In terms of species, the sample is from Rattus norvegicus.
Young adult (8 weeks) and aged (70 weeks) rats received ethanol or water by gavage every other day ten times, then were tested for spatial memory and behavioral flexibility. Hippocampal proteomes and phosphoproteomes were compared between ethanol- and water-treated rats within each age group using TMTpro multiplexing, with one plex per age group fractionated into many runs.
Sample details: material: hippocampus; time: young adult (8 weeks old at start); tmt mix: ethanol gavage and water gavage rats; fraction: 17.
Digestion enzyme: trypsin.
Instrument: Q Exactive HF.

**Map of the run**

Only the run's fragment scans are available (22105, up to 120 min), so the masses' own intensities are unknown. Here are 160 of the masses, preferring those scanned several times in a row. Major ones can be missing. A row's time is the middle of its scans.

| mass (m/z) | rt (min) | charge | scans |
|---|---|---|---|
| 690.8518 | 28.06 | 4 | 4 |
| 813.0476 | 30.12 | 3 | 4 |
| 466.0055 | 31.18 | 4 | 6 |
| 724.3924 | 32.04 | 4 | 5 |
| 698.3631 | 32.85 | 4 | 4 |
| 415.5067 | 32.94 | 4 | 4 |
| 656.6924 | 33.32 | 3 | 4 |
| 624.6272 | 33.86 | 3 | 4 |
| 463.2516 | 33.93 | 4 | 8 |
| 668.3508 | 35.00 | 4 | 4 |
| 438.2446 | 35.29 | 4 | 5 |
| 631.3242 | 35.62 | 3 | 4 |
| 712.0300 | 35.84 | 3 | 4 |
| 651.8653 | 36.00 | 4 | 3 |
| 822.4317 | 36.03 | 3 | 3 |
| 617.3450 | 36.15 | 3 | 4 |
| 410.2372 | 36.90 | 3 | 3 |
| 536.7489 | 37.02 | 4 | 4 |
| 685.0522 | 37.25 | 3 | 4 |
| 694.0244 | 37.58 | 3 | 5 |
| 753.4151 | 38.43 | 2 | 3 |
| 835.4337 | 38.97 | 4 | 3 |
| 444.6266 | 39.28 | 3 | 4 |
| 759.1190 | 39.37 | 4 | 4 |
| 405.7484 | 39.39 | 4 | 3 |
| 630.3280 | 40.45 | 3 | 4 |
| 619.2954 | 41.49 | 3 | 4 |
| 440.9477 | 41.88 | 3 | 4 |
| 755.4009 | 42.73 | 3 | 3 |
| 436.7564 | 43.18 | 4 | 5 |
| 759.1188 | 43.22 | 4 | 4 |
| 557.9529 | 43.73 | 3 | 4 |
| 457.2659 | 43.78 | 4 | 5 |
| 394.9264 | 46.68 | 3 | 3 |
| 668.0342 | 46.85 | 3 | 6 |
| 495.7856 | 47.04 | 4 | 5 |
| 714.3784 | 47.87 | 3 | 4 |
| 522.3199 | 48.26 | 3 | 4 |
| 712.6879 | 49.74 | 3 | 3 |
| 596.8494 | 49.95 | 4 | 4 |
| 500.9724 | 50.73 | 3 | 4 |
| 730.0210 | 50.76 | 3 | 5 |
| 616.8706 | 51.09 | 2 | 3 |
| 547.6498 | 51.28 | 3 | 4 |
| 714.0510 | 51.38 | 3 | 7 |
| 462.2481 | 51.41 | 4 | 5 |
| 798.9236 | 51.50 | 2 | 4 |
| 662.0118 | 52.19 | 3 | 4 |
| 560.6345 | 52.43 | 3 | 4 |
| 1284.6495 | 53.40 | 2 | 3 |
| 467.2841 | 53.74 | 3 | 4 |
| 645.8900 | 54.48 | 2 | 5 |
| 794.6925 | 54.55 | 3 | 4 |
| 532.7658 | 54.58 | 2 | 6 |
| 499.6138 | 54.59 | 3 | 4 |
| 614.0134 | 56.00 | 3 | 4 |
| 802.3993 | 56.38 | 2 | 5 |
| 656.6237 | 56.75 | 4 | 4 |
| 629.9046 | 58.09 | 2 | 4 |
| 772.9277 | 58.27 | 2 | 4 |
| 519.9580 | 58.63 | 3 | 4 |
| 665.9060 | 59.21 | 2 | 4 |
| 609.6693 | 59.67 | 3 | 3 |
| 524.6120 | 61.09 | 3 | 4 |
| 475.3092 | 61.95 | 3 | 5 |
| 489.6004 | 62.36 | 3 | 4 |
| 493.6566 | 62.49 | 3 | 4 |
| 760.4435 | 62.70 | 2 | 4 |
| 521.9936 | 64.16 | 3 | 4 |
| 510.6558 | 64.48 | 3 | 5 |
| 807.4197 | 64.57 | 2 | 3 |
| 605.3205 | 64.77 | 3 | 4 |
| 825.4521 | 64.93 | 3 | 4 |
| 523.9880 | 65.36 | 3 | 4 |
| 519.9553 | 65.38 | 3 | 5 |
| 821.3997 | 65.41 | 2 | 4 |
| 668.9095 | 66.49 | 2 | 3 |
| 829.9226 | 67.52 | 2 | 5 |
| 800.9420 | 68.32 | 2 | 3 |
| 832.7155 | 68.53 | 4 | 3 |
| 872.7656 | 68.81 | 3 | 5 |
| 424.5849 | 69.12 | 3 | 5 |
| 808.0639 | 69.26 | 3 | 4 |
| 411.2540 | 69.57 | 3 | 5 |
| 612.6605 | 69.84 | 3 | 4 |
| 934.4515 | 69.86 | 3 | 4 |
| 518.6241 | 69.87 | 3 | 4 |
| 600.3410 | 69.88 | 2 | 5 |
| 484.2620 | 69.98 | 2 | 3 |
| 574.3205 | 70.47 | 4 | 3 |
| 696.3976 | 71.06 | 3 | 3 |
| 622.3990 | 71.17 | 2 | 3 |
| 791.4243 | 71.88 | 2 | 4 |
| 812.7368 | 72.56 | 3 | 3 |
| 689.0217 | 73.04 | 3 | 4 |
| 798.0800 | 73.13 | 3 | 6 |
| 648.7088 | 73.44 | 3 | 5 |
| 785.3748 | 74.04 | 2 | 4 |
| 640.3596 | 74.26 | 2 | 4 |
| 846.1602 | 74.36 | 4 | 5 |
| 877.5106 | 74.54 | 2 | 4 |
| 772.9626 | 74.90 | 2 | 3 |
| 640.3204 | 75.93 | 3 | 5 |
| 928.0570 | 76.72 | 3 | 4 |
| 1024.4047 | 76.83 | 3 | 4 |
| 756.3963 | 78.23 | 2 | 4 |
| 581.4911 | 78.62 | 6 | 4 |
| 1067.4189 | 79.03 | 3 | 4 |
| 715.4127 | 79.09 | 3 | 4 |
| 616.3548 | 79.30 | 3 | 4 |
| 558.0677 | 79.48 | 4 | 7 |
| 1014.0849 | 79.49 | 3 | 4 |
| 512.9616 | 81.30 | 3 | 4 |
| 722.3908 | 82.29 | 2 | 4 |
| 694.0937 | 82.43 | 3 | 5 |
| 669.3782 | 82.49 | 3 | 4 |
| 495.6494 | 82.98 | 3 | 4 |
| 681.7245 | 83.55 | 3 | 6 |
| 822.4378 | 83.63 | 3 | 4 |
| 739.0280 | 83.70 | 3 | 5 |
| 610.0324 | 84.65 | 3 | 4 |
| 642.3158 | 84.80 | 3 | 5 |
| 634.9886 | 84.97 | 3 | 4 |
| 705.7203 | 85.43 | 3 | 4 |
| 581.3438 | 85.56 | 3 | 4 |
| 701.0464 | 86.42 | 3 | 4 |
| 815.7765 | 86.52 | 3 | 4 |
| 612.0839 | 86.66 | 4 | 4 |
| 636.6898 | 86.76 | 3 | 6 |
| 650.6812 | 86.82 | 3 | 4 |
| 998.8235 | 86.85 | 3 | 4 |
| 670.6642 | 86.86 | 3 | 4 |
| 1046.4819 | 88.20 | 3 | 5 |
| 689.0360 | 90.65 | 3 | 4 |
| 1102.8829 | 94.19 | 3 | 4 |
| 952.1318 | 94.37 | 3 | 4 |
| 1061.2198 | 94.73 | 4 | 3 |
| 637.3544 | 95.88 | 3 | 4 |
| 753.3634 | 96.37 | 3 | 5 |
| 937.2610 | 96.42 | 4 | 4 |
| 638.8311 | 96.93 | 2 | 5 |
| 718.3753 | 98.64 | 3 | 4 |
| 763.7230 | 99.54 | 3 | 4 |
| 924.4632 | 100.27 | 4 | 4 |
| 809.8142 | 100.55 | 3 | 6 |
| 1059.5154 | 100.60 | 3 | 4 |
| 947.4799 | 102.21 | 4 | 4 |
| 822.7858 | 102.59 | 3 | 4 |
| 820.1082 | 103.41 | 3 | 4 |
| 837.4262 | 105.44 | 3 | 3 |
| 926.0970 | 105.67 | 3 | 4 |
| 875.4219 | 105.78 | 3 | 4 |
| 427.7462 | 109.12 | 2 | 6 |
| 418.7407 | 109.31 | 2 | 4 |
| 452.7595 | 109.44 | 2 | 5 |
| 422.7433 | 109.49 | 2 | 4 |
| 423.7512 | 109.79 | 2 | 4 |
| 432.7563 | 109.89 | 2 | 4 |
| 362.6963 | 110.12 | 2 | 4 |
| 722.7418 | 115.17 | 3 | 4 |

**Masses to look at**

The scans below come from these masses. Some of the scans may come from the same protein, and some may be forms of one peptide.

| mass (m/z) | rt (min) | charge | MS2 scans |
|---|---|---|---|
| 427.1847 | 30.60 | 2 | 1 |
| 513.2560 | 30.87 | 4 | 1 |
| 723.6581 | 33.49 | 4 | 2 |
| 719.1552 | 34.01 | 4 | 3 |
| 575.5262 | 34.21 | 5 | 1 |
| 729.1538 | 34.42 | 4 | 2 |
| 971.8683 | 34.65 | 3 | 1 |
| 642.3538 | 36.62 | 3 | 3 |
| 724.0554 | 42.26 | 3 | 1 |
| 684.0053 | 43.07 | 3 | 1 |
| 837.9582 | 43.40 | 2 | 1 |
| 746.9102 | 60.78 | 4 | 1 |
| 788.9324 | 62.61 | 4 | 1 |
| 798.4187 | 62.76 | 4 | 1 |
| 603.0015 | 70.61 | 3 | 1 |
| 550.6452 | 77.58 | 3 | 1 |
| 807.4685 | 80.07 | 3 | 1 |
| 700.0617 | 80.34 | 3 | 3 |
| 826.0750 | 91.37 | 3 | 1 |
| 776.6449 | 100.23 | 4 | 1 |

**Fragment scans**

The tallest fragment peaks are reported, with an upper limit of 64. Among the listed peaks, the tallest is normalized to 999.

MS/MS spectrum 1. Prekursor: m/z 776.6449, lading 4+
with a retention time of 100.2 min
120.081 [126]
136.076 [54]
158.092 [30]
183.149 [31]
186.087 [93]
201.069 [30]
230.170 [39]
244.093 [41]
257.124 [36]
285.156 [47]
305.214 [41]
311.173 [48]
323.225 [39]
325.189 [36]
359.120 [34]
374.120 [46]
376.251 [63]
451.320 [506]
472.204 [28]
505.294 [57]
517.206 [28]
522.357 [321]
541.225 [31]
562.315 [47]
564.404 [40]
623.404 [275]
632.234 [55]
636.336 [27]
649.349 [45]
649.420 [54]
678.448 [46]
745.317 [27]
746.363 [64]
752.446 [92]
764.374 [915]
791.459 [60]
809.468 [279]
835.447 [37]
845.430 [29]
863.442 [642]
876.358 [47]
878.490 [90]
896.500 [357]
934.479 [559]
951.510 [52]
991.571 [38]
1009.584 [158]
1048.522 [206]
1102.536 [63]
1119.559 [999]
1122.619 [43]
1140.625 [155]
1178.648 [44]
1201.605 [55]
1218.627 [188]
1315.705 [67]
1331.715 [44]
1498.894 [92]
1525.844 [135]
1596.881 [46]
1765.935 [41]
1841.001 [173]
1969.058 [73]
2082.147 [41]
Peptide candidates: no peptide assigned

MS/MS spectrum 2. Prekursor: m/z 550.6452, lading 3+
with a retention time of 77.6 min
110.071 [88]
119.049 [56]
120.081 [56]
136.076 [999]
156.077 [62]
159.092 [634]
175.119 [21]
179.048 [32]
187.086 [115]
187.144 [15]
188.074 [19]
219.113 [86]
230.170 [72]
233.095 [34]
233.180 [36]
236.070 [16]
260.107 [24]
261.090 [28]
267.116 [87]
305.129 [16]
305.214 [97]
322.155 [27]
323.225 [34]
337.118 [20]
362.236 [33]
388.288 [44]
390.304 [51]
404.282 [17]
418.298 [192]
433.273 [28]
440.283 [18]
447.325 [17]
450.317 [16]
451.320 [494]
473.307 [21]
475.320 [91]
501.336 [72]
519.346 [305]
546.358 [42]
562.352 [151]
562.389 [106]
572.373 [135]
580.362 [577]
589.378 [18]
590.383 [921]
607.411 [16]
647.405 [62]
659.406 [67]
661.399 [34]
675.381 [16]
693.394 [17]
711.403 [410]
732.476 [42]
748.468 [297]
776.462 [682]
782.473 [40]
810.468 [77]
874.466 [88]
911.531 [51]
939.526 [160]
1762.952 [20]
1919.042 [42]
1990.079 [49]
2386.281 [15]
Peptide candidates:
  (+304.21)-LTAWYMEK(+304.21) (firm, 99%)
Protein: Ecm29 proteasome adaptor and scaffold (Ecpas, A0A8I6A123)
Fragment assignments: 451.32 y1, 580.36 y2, 711.40 y3, 874.47 y4, 418.30 b1, 519.35 b2, 590.38 b3, 776.46 b4, 939.53 b5, 562.35 y2-H2O, 693.39 y3-H2O, 501.34 b2-H2O, 572.37 b3-H2O, 390.30 a1, 562.39 a3, 748.47 a4, 911.53 a5, 233.10 ME-CO internal, 261.09 ME internal, 136.08 imm(Y), 159.09 imm(W), 305.21 cleaved tag

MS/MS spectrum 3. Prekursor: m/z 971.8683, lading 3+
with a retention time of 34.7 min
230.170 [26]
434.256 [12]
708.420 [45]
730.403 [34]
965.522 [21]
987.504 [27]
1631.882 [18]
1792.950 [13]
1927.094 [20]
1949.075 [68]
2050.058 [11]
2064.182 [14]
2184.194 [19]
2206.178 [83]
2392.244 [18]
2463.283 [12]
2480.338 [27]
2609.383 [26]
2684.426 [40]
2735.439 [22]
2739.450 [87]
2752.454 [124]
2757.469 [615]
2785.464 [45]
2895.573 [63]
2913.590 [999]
Peptide candidates:
  (+304.21)-ESAEEK(+304.21)PK(+304.21)DAADGEAK(+304.21) with a sodium ion in place of a proton (+21.982 Da); the site is not settled (tentative, 40%)
  something unlisted (tentative, 60%)
Protein: Brain acid soluble protein 1 (Basp1, Q05175), if the peptide is right
Fragment assignments: 708.42 y4, 965.52 y7, 1631.88 y10, 2064.18 y11, 2480.34 y15, 434.26 b1, 1949.08 b9, 2206.18 b12, 2392.24 b14, 2463.28 b15, 2913.59 p

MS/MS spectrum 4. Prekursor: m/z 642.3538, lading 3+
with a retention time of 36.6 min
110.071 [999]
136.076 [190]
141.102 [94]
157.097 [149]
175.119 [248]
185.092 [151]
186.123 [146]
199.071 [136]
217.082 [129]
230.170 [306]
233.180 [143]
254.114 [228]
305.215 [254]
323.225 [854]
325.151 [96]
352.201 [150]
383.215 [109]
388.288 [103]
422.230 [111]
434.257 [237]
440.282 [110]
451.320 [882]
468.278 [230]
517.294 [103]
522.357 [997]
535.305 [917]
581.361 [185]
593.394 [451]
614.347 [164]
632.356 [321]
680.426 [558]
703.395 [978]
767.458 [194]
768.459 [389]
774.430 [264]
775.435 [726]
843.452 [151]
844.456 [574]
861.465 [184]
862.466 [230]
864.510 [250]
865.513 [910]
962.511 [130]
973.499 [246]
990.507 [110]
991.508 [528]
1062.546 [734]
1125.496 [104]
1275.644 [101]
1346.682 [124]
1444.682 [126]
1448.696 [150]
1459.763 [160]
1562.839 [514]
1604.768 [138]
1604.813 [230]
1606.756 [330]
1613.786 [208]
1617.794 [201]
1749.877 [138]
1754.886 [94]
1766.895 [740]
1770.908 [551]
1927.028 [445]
Peptide candidates:
  (+304.21)-ETPAASEAPSSAAK(+304.21) (firm, 99%)
Protein: Brain acid soluble protein 1 (Basp1, Q05175)
Fragment assignments: 451.32 y1, 522.36 y2, 593.39 y3, 680.43 y4, 767.46 y5, 864.51 y6, 468.28 y7++, 434.26 b1, 535.31 b2, 632.36 b3, 703.40 b4, 774.43 b5, 861.47 b6, 990.51 b7, 517.29 b2-H2O, 614.35 b3-H2O, 843.45 b6-H2O, 962.51 a7, 305.22 cleaved tag

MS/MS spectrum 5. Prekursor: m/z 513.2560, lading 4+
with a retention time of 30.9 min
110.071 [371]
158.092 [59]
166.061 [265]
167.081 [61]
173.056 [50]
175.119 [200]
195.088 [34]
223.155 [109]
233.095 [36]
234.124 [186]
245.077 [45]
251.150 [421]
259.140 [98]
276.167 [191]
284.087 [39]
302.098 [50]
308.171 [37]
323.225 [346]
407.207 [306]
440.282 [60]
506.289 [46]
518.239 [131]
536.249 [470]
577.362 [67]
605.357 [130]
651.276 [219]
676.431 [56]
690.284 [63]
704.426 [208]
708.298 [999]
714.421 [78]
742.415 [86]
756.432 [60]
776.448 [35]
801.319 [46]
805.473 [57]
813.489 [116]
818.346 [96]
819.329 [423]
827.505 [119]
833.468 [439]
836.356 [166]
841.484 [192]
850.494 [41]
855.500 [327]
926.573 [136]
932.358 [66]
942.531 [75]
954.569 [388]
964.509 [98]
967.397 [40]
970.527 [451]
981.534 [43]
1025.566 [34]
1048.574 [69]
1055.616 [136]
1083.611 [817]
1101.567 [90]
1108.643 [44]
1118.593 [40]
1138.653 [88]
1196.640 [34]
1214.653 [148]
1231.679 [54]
Peptide candidates:
  (+304.21)-IHGGSVVEMQGDEMTR (firm, 99%)
Protein: Isocitrate dehydrogenase [NADP] cytoplasmic (Idh1, P41562)
Fragment assignments: 175.12 y1, 276.17 y2, 407.21 y3, 536.25 y4, 651.28 y5, 708.30 y6, 836.36 y7, 967.40 y8, 756.43 b5, 855.50 b6, 954.57 b7, 1083.61 b8, 1214.65 b9, 158.09 y1-NH3, 259.14 y2-NH3, 518.24 y4-H2O, 690.28 y6-H2O, 818.35 y7-H2O, 819.33 y7-NH3, 1196.64 b9-H2O, 827.51 a6, 926.57 a7, 1055.62 a8, 173.06 GD internal, 195.09 HG internal, 233.10 MT internal, 245.08 DE internal, 284.09 GDE-H2O internal, 302.10 GDE internal, 110.07 imm(H)

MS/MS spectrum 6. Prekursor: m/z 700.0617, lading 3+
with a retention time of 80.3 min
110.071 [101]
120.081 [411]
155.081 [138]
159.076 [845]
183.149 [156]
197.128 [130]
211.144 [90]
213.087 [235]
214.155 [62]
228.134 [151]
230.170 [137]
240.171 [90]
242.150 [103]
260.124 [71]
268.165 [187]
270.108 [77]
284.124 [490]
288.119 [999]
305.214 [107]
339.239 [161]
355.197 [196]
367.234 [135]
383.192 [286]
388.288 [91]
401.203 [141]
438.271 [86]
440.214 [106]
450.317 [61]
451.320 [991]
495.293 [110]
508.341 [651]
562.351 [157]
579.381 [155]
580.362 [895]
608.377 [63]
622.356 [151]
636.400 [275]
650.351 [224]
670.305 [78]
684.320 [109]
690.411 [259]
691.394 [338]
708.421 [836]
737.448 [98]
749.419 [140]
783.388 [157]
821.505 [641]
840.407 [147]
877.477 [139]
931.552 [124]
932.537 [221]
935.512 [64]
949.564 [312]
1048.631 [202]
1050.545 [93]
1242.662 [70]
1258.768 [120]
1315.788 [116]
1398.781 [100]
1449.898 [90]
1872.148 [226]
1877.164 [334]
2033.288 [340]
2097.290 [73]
Peptide candidates:
  SAELPDAVGPIVQLQEK(+304.21) (firm, 99%)
Protein: KH domain-containing RNA-binding protein QKI (Qki, F1LMH5)
Fragment assignments: 451.32 y1, 580.36 y2, 708.42 y3, 821.51 y4, 949.56 y5, 1048.63 y6, 1258.77 y8, 1315.79 y9, 159.08 b2, 288.12 b3, 401.20 b4, 684.32 b7, 783.39 b8, 840.41 b9, 1050.55 b11, 562.35 y2-H2O, 690.41 y3-H2O, 691.39 y3-NH3, 931.55 y5-H2O, 932.54 y5-NH3, 270.11 b3-H2O, 383.19 b4-H2O, 260.12 a3, 155.08 GP internal, 183.15 LP-CO internal, 211.14 LP internal, 213.09 PD internal, 214.16 QL-CO internal, 228.13 VQ internal, 242.15 QL internal, 268.17 GPI internal, 284.12 PDA internal, 367.23 VGPI internal, 438.27 PIVQ internal, 440.21 PDAVG internal, 305.21 cleaved tag

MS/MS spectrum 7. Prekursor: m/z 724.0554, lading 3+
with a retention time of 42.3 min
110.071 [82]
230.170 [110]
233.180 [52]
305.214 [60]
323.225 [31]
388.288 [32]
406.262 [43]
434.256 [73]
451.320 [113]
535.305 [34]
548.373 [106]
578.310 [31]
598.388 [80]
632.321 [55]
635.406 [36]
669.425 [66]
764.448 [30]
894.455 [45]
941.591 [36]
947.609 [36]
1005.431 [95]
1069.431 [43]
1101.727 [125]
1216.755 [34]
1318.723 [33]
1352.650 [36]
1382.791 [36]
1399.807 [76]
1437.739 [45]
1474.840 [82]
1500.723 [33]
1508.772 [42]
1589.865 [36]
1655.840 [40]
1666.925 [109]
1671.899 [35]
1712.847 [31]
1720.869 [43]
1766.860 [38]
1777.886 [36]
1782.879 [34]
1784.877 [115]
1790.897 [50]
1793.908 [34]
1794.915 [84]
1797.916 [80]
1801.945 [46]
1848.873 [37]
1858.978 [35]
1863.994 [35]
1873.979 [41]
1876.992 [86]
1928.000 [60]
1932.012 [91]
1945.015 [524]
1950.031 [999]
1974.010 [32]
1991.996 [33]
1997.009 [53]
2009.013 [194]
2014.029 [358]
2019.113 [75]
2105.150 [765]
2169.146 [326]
Peptide candidates:
  (+304.21)-EM(+15.99)DEEDK(+304.21)AFK(+304.21) (good, 90%)
Protein: Coiled-coil domain-containing protein 72 (ENSRNOG00000069138, A0A8I5ZV41)
Fragment assignments: 451.32 y1, 598.39 y2, 669.43 y3, 1101.73 y4, 1216.76 y5, 1474.84 y7, 1589.87 y8, 434.26 b1, 1069.43 b6, 632.32 b3-CH4SO, 1005.43 b6-CH4SO, 1437.74 b7-CH4SO, 1508.77 b8-CH4SO, 1655.84 b9-CH4SO, 406.26 a1, 305.21 cleaved tag

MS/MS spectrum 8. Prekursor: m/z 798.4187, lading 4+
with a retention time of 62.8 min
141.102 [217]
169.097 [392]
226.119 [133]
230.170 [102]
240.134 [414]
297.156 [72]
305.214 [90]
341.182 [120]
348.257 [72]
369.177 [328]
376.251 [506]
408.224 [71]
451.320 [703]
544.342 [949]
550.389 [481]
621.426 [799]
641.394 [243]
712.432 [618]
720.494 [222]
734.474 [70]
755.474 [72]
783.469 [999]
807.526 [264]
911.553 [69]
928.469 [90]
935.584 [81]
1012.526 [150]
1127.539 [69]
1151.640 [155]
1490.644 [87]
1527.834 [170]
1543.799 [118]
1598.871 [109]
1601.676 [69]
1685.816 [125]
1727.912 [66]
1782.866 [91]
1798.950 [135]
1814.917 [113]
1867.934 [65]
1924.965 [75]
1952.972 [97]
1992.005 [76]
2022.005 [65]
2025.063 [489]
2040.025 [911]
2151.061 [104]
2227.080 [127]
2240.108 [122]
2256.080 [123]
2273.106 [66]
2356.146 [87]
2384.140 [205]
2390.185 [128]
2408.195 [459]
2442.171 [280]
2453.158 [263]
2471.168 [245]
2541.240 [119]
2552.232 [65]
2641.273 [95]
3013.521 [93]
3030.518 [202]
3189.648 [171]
Peptide candidates:
  (+304.21)-APAPAAPAAEPQAEAPVASSEQSVAVK(+304.21) with a calcium ion in place of two protons (+37.947 Da); the site is not settled (good, 90%)
Protein: Brain acid soluble protein 1 (Basp1, Q05175)
Fragment assignments: 451.32 y1, 550.39 y2, 621.43 y3, 720.49 y4, 807.53 y5, 935.58 y6, 1814.92 y15, 2240.11 y19, 2408.20 y21, 376.25 b1, 544.34 b3, 641.39 b4, 712.43 b5, 783.47 b6, 1151.64 b10, 1685.82 b15, 1782.87 b16, 1952.97 b18, 2256.08 b21, 2384.14 b22, 2471.17 b23, 2641.27 b25, 1924.97 y16-H2O, 2151.06 y18-H2O, 2390.19 y21-H2O, 2022.01 b19-H2O, 2453.16 b23-H2O, 2552.23 b24-H2O, 348.26 a1, 755.47 a6, 2356.15 a22, 141.10 PA-CO internal, 169.10 PA internal, 226.12 PQ internal, 240.13 APA internal, 297.16 PQA internal, 369.18 PAAE internal, 408.22 PAPAA internal, 305.21 cleaved tag

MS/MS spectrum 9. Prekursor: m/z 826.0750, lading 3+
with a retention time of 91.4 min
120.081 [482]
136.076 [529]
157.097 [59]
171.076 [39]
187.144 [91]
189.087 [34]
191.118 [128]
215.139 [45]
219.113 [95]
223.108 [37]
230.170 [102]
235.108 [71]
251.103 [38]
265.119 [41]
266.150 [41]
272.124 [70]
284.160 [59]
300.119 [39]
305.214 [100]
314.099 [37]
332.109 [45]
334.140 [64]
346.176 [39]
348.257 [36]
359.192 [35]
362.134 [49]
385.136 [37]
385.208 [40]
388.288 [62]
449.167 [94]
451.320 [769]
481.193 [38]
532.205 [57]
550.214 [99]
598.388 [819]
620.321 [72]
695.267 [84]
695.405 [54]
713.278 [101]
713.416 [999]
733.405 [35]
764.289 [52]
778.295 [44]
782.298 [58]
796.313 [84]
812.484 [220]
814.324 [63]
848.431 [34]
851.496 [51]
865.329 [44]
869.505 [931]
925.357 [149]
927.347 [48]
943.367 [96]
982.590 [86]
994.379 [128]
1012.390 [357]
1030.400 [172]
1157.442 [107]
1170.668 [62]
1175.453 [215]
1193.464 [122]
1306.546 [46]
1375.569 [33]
Peptide candidates:
  FADDTYTESYISTIGVDFK(+304.21) (firm, 99%)
Protein: Ras-related protein Rab-1A (Rab1A, Q6NYB7) (or a close relative)
Fragment assignments: 451.32 y1, 598.39 y2, 713.42 y3, 812.48 y4, 869.51 y5, 982.59 y6, 1170.67 y8, 219.11 b2, 334.14 b3, 449.17 b4, 550.21 b5, 713.28 b6, 814.32 b7, 943.37 b8, 1030.40 b9, 1193.46 b10, 1306.55 b11, 695.41 y3-H2O, 851.50 y5-H2O, 532.21 b5-H2O, 695.27 b6-H2O, 796.31 b7-H2O, 925.36 b8-H2O, 1012.39 b9-H2O, 1175.45 b10-H2O, 1375.57 b12-H2O, 191.12 a2, 157.10 GV internal, 171.08 ST-H2O internal, 187.14 TI-CO internal, 189.09 ST internal, 215.14 TI internal, 223.11 SY-CO internal, 251.10 SY internal, 265.12 TY internal, 272.12 GVD internal, 314.10 DDT-H2O internal, 332.11 DDT internal, 359.19 STIG internal, 385.21 IGVD internal, 481.19 DTYT internal, 120.08 imm(F), 136.08 imm(Y), 305.21 cleaved tag

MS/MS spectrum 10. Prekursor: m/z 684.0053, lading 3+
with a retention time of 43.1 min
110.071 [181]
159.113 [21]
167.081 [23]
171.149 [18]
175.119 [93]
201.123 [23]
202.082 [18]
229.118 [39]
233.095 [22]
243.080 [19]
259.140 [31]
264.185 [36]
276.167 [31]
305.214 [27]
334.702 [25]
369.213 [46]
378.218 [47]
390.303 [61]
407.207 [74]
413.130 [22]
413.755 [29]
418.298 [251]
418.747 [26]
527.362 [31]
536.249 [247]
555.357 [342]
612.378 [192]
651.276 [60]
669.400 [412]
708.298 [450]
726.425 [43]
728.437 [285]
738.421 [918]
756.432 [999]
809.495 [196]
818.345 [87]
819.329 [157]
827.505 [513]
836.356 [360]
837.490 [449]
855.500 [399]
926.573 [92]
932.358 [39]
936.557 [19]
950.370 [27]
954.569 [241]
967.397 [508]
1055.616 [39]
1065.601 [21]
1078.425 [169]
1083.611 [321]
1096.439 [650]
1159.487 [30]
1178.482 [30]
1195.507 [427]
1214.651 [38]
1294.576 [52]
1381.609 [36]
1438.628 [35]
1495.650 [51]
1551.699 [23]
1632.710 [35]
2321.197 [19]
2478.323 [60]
The same neutral mass as scan 5, at another charge, but 12 min later. Recurring here: scan 5's y1, y2, y3, y4, y5, y6, y7 and y8.
Peptide candidates:
  (+304.21)-IHGGSVVEMQGDEMTR (firm, 99%)
Protein: Isocitrate dehydrogenase [NADP] cytoplasmic (Idh1, P41562)
Fragment assignments: 175.12 y1, 276.17 y2, 407.21 y3, 536.25 y4, 651.28 y5, 708.30 y6, 836.36 y7, 967.40 y8, 1096.44 y9, 1195.51 y10, 1294.58 y11, 1381.61 y12, 1438.63 y13, 1495.65 y14, 1632.71 y15, 418.30 b1, 555.36 b2, 612.38 b3, 669.40 b4, 756.43 b5, 855.50 b6, 954.57 b7, 1083.61 b8, 1214.65 b9, 259.14 y2-NH3, 818.35 y7-H2O, 819.33 y7-NH3, 950.37 y8-NH3, 1078.43 y9-H2O, 1178.48 y10-NH3, 738.42 b5-H2O, 837.49 b6-H2O, 936.56 b7-H2O, 1065.60 b8-H2O, 390.30 a1, 527.36 a2, 728.44 a5, 827.51 a6, 926.57 a7, 1055.62 a8, 201.12 VE-CO internal, 202.08 GGS internal, 229.12 VE internal, 233.10 MT internal, 110.07 imm(H), 305.21 cleaved tag

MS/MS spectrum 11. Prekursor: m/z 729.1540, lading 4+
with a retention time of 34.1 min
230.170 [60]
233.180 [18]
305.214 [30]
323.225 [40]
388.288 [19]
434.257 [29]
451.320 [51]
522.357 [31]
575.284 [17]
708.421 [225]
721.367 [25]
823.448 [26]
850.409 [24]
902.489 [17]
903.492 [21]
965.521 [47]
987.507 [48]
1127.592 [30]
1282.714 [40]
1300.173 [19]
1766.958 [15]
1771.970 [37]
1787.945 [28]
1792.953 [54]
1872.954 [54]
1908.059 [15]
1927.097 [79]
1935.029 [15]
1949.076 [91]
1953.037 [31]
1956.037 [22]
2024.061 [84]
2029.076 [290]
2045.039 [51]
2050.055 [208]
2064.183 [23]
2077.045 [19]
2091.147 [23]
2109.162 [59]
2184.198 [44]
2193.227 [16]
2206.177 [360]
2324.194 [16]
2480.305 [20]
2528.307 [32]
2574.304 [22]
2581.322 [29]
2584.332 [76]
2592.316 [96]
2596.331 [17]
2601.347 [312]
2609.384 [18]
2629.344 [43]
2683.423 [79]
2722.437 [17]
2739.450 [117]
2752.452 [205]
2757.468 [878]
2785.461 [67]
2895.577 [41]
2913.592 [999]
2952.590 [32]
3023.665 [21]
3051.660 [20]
Peptide candidates:
  (+304.21)-ESAEEK(+304.21)PK(+304.21)DAADGEAK(+304.21) with a sodium ion in place of a proton (+21.982 Da); the site is not settled (good, 90%)
Protein: Brain acid soluble protein 1 (Basp1, Q05175)
Fragment assignments: 451.32 y1, 522.36 y2, 708.42 y4, 823.45 y5, 965.52 y7, 2064.18 y11, 2193.23 y12, 434.26 b1, 721.37 b4, 850.41 b5, 1282.71 b6, 1949.08 b9, 2091.15 b11, 2206.18 b12, 2913.59 p, 305.21 cleaved tag

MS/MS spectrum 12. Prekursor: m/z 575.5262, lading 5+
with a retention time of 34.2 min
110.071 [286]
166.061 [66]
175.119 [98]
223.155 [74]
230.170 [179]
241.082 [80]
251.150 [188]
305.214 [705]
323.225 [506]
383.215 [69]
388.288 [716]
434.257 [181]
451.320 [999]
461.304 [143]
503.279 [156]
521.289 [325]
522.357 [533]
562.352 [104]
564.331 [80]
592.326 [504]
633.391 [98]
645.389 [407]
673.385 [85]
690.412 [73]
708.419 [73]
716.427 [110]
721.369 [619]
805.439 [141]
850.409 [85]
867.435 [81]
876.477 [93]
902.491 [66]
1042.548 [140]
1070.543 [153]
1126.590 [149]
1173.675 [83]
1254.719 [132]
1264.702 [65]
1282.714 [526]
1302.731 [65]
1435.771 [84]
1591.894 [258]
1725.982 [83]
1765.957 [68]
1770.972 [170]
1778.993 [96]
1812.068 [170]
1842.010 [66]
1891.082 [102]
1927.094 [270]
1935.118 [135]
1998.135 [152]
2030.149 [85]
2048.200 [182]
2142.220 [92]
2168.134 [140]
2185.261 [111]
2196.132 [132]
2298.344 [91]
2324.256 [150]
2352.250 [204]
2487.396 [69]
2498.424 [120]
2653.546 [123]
Against scan 11, this peptide measures about 39.99 Da lighter. Shared peaks include scan 11's b1, b4, b5, b6, y1 and y2.
Peptide candidates:
  (+304.21)-ESAEEK(+304.21)PK(+304.21)DAADGE(-18.01)AK(+304.21) (tentative, 50%)
  (+304.21)-ESAEEK(+304.21)PK(+304.21)DAAD(-18.01)GEAK(+304.21) (speculative, 35%)
Protein: Brain acid soluble protein 1 (Basp1, Q05175)
Fragment assignments (best match): 451.32 y1, 522.36 y2, 633.39 y3, 690.41 y4, 805.44 y5, 876.48 y6, 1591.89 y10, 434.26 b1, 521.29 b2, 592.33 b3, 721.37 b4, 850.41 b5, 1282.71 b6, 1812.07 b8, 1927.09 b9, 1998.14 b10, 2352.25 b14, 673.39 y4-NH3, 503.28 b2-H2O, 1264.70 b6-H2O, 564.33 a3, 1254.72 a6, 2324.26 a14, 562.35 EK(+304.21) internal, 645.39 PK(+304.21)D internal, 716.43 PK(+304.21)DA internal, 902.49 PK(+304.21)DAAD internal, 305.21 cleaved tag

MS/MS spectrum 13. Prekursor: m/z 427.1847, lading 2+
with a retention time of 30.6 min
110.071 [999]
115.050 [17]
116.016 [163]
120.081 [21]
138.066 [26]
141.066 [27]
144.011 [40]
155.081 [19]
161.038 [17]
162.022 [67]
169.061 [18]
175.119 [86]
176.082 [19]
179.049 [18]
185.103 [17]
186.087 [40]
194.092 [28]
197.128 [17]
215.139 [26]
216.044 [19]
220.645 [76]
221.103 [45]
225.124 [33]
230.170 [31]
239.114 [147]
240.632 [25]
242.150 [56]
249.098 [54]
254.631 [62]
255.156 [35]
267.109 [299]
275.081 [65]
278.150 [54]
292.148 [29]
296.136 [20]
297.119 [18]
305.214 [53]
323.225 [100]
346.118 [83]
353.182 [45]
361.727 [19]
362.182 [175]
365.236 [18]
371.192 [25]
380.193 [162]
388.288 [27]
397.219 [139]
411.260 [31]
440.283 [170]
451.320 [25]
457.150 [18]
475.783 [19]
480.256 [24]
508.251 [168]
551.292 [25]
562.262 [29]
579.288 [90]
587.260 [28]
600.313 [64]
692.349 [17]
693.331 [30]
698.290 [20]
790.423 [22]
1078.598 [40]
Peptide candidates: unassigned

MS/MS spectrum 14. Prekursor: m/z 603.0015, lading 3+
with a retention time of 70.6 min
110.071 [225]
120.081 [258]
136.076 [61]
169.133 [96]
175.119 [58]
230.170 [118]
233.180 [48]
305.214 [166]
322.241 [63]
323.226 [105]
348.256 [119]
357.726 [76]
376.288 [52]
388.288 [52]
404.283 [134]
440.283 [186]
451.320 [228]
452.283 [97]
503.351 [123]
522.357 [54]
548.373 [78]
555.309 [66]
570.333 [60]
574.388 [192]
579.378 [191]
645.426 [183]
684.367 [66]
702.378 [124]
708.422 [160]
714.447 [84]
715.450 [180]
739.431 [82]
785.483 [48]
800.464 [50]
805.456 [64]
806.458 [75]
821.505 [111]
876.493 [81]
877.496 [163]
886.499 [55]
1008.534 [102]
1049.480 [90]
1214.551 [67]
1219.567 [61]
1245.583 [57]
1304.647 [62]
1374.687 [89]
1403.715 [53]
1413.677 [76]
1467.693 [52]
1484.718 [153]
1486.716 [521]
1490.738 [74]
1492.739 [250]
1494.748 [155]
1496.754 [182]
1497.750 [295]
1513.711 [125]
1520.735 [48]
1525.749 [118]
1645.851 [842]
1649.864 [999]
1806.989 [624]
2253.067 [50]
Peptide candidates: no confident match

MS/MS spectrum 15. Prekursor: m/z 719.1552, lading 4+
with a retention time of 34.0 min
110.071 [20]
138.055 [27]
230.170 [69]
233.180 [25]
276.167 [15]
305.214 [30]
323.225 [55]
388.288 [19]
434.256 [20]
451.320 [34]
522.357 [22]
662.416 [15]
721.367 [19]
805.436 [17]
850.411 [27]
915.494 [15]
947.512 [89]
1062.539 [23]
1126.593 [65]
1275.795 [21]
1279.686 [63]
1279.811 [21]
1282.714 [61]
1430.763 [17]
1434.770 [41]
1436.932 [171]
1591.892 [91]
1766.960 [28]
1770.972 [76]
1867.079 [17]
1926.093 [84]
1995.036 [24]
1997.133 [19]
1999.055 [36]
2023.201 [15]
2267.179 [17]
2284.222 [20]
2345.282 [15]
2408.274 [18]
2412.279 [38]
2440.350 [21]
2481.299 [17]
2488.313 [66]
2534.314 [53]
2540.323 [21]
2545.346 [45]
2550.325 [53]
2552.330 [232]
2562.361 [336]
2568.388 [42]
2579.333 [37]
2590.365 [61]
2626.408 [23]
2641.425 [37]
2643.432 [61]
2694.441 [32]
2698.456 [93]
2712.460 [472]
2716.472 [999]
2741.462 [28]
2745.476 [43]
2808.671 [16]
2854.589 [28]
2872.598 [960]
Peptide candidates:
  (+304.21)-ESAEEK(+304.21)PK(+304.21)DAADGE(-18.01)AK(+304.21) (speculative, 20%)
  (+304.21)-ESAEEK(+304.21)PK(+304.21)DAAD(-18.01)GEAK(+304.21) (speculative, 20%)
  something unlisted (tentative, 60%)
Protein: Brain acid soluble protein 1 (Basp1, Q05175), if the peptide is right
Fragment assignments (best match): 451.32 y1, 522.36 y2, 805.44 y5, 947.51 y7, 1062.54 y8, 1591.89 y10, 2440.35 y15, 434.26 b1, 721.37 b4, 850.41 b5, 1282.71 b6, 305.21 cleaved tag

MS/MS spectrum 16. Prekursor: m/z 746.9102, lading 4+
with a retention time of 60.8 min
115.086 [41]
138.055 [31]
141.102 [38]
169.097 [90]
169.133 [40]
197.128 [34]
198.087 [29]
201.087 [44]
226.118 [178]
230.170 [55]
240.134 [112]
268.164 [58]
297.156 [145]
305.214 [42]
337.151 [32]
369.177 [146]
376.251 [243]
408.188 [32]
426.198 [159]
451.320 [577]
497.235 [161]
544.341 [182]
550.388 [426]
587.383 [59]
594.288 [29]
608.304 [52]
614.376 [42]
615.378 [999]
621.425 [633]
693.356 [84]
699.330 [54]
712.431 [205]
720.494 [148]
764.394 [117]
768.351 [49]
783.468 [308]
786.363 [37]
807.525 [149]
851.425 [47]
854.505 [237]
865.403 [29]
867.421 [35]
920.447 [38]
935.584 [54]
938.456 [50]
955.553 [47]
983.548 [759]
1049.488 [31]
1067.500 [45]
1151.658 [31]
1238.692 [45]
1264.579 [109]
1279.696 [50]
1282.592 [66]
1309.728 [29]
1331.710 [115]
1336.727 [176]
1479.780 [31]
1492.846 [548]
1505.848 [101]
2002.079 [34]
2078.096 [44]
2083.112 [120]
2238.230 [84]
Compared with scan 8, this peptide measures about 206.03 Da lighter. Shared peaks include that scan's b1, b3, y1, y2, y3, y4, y5 and y6. Shifted by that mass: scan 8's b15 to 1479.78 (b13 here).
Peptide candidates:
  (+304.21)-APAAPAAEPQAEAPVASSEQSVAVK(+304.21) (firm, 99%)
Protein: Brain acid soluble protein 1 (Basp1, Q05175)
Fragment assignments: 451.32 y1, 550.39 y2, 621.43 y3, 720.49 y4, 807.53 y5, 935.58 y6, 1151.66 y8, 1238.69 y9, 1309.73 y10, 1505.85 y12, 2002.08 y17, 376.25 b1, 544.34 b3, 615.38 b4, 712.43 b5, 783.47 b6, 854.51 b7, 983.55 b8, 1279.70 b11, 1479.78 b13, 587.38 a4, 955.55 a8, 141.10 PA-CO internal, 169.10 PA internal, 169.13 PV-CO internal, 197.13 PV internal, 201.09 AE internal, 226.12 PQ internal, 240.13 PAA internal, 268.16 APV internal, 297.16 PQA internal, 369.18 PAAE internal, 426.20 AEPQ internal, 497.24 PQAEA internal, 594.29 PAAEPQ internal, 305.21 cleaved tag

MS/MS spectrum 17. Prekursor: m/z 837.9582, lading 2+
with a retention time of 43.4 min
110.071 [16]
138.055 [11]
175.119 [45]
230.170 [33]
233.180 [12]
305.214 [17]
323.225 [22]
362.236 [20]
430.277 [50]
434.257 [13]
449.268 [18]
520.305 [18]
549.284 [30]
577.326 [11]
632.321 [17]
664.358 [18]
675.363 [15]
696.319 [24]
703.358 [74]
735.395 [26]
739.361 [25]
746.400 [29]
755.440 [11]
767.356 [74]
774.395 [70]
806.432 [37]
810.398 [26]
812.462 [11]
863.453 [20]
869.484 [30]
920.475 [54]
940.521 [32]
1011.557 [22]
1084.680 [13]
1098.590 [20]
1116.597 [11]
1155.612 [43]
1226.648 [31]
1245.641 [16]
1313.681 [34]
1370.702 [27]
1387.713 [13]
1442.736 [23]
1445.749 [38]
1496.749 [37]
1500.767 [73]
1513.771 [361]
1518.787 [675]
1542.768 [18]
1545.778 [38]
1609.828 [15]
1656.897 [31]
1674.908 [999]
Peptide candidates:
  (+304.21)-GSAGSAAGGPVEAAIR (firm, 99%)
Protein: BolA-like protein 1 (Bola1, A0A8I6AAH7)
Fragment assignments: 175.12 y1, 430.28 y4, 755.44 y7, 812.46 y8, 869.48 y9, 940.52 y10, 1011.56 y11, 1098.59 y12, 1155.61 y13, 1226.65 y14, 1313.68 y15, 362.24 b1, 449.27 b2, 520.31 b3, 577.33 b4, 664.36 b5, 735.40 b6, 806.43 b7, 863.45 b8, 920.48 b9, 1116.60 b11, 1245.64 b12, 1387.71 b14, 1674.91 p, 305.21 cleaved tag

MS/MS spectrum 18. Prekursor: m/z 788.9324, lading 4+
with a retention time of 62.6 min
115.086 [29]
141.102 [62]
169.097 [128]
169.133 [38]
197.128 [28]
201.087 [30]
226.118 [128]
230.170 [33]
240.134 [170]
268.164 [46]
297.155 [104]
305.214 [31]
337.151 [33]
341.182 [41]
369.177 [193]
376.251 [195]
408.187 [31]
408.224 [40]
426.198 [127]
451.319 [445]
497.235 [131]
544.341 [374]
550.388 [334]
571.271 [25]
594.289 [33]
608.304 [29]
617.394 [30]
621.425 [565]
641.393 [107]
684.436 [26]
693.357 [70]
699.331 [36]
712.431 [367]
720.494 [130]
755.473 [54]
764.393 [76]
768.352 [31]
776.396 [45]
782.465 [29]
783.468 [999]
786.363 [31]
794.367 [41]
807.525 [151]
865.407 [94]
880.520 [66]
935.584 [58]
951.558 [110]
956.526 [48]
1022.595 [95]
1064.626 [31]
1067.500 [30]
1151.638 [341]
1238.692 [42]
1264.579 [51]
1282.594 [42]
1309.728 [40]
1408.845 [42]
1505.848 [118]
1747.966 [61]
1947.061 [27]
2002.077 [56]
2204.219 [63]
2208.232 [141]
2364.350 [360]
Against scan 8, this peptide measures about 37.95 Da lighter. The peaks in common include that scan's b6, b10, y1, y2, y3, y4, y5 and y6.
Peptide candidates:
  (+304.21)-APAPAAPAAEPQAEAPVASSEQSVAVK(+304.21) (firm, 99%)
Protein: Brain acid soluble protein 1 (Basp1, Q05175)
Fragment assignments: 451.32 y1, 550.39 y2, 621.43 y3, 720.49 y4, 807.53 y5, 935.58 y6, 1064.63 y7, 1238.69 y9, 1309.73 y10, 1505.85 y12, 376.25 b1, 544.34 b3, 641.39 b4, 712.43 b5, 783.47 b6, 880.52 b7, 951.56 b8, 1022.60 b9, 1151.64 b10, 684.44 a5, 755.47 a6, 141.10 PA-CO internal, 169.10 PA internal, 169.13 PV-CO internal, 197.13 PV internal, 201.09 AE internal, 226.12 PQ internal, 240.13 APA internal, 268.16 APV internal, 297.16 PQA internal, 369.18 PAAE internal, 408.22 PAPAA internal, 426.20 AEPQ internal, 497.24 PQAEA internal, 571.27 PVASSE internal, 594.29 PAAEPQ internal, 305.21 cleaved tag

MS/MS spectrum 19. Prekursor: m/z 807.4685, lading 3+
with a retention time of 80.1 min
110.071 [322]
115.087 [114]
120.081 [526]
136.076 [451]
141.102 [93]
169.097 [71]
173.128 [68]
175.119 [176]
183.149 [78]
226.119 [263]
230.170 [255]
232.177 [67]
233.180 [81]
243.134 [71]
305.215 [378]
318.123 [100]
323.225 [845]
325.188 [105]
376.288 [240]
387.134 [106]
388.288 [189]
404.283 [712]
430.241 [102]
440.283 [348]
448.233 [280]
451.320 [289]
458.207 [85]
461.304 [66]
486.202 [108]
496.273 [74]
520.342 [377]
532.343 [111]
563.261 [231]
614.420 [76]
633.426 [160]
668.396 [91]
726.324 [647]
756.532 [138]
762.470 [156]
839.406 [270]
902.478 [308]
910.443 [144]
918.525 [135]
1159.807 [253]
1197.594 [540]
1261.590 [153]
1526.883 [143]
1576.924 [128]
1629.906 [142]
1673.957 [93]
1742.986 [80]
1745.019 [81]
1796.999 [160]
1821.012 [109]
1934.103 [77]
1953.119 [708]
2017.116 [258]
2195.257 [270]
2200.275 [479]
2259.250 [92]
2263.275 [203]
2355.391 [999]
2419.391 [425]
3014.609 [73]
Peptide candidates:
  (+304.21)-VPILK(+304.21)PM(+15.99)DLMVEASPR (good, 90%)
Protein: Serine/threonine-protein phosphatase 2A 55 kDa regulatory subunit B delta isoform (Ppp2r2d, P56932)
Fragment assignments: 175.12 y1, 430.24 y4, 902.48 y8, 1261.59 y11, 2017.12 y15, 404.28 b1, 614.42 b3, 1159.81 b5, 1197.59 y11-CH4SO, 1629.91 y12-CH4SO, 1742.99 y13-CH4SO, 1953.12 y15-CH4SO, 376.29 a1, 305.22 cleaved tag

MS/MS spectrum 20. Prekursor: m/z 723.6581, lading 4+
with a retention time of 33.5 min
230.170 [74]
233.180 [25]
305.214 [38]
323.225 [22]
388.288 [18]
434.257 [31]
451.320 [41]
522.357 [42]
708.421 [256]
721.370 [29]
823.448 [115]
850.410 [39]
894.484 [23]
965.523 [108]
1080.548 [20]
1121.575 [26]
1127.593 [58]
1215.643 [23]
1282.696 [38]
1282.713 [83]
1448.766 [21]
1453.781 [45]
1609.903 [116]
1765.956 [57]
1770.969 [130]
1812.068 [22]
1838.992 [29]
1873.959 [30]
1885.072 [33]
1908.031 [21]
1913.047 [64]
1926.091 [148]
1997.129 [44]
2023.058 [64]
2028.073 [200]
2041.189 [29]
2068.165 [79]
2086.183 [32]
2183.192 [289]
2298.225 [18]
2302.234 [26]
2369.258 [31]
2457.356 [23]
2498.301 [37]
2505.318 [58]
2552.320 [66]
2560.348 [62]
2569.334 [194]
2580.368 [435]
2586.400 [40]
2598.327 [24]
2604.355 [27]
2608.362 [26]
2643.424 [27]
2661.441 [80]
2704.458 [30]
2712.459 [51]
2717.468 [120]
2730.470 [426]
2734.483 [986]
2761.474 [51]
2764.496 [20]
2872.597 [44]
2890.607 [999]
Relative to scan 11, this peptide measures about 21.98 Da lighter. Shared peaks include that scan's b4, b5, b6, y1, y2, y4, y5 and y7.
Peptide candidates:
  (+304.21)-ESAEEK(+304.21)PK(+304.21)DAADGEAK(+304.21) (good, 90%)
Protein: Brain acid soluble protein 1 (Basp1, Q05175)
Fragment assignments: 451.32 y1, 522.36 y2, 708.42 y4, 823.45 y5, 894.48 y6, 965.52 y7, 1080.55 y8, 1609.90 y10, 434.26 b1, 721.37 b4, 850.41 b5, 1282.71 b6, 1812.07 b8, 305.21 cleaved tag

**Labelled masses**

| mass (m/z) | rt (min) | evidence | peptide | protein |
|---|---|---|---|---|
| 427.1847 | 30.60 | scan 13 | unlabelled | - |
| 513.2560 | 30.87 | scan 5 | (+304.21)-IHGGSVVEMQGDEMTR | Idh1 |
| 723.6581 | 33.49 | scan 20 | (+304.21)-ESAEEK(+304.21)PK(+304.21)DAADGEAK(+304.21) | Basp1 |
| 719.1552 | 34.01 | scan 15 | (+304.21)-ESAEEK(+304.21)PK(+304.21)DAADGE(-18.01)AK(+304.21) (only a guess) | Basp1, if the peptide is right |
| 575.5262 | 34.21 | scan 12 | (+304.21)-ESAEEK(+304.21)PK(+304.21)DAADGE(-18.01)AK(+304.21) (site uncertain) | Basp1 |
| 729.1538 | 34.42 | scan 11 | (+304.21)-ESAEEK(+304.21)PK(+304.21)DAADGEAK(+304.21) plus a sodium ion in place of a proton (+21.982 Da), site not determined | Basp1 |
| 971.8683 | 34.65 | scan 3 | (+304.21)-ESAEEK(+304.21)PK(+304.21)DAADGEAK(+304.21), carrying a sodium ion in place of a proton (+21.982 Da) at an undetermined site (only a guess) | Basp1, if the peptide is right |
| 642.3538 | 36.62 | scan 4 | (+304.21)-ETPAASEAPSSAAK(+304.21) | Basp1 |
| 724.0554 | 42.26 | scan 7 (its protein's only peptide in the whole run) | (+304.21)-EM(+15.99)DEEDK(+304.21)AFK(+304.21) | Coiled-coil domain-containing protein 72 (A0A8I5ZV41) (rests on one peptide) |
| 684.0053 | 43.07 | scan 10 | (+304.21)-IHGGSVVEMQGDEMTR | Idh1 |
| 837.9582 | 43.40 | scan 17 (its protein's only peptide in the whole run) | (+304.21)-GSAGSAAGGPVEAAIR | Bola1 (rests on one peptide) |
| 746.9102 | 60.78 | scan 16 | (+304.21)-APAAPAAEPQAEAPVASSEQSVAVK(+304.21) | Basp1 |
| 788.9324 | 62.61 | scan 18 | (+304.21)-APAPAAPAAEPQAEAPVASSEQSVAVK(+304.21) | Basp1 |
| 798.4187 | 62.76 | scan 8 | (+304.21)-APAPAAPAAEPQAEAPVASSEQSVAVK(+304.21), carrying a calcium ion in place of two protons (+37.947 Da) at an undetermined site | Basp1 |
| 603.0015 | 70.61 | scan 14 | unlabelled | - |
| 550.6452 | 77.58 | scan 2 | (+304.21)-LTAWYMEK(+304.21) | Ecpas |
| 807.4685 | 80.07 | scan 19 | (+304.21)-VPILK(+304.21)PM(+15.99)DLMVEASPR | Ppp2r2d |
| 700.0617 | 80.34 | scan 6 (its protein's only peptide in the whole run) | SAELPDAVGPIVQLQEK(+304.21) | Qki (rests on one peptide) |
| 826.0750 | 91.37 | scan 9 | FADDTYTESYISTIGVDFK(+304.21) | Rab1A (or a close relative) |
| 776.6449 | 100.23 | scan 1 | unlabelled | - |

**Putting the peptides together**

- Scans 4, 8, 11, 12, 16, 18 and 20: 4 peptides of Brain acid soluble protein 1 (Basp1, Q05175). These scans cover residues 53-68 and 179-219 of its 220 residues. Scans 3 and 15 may belong here too.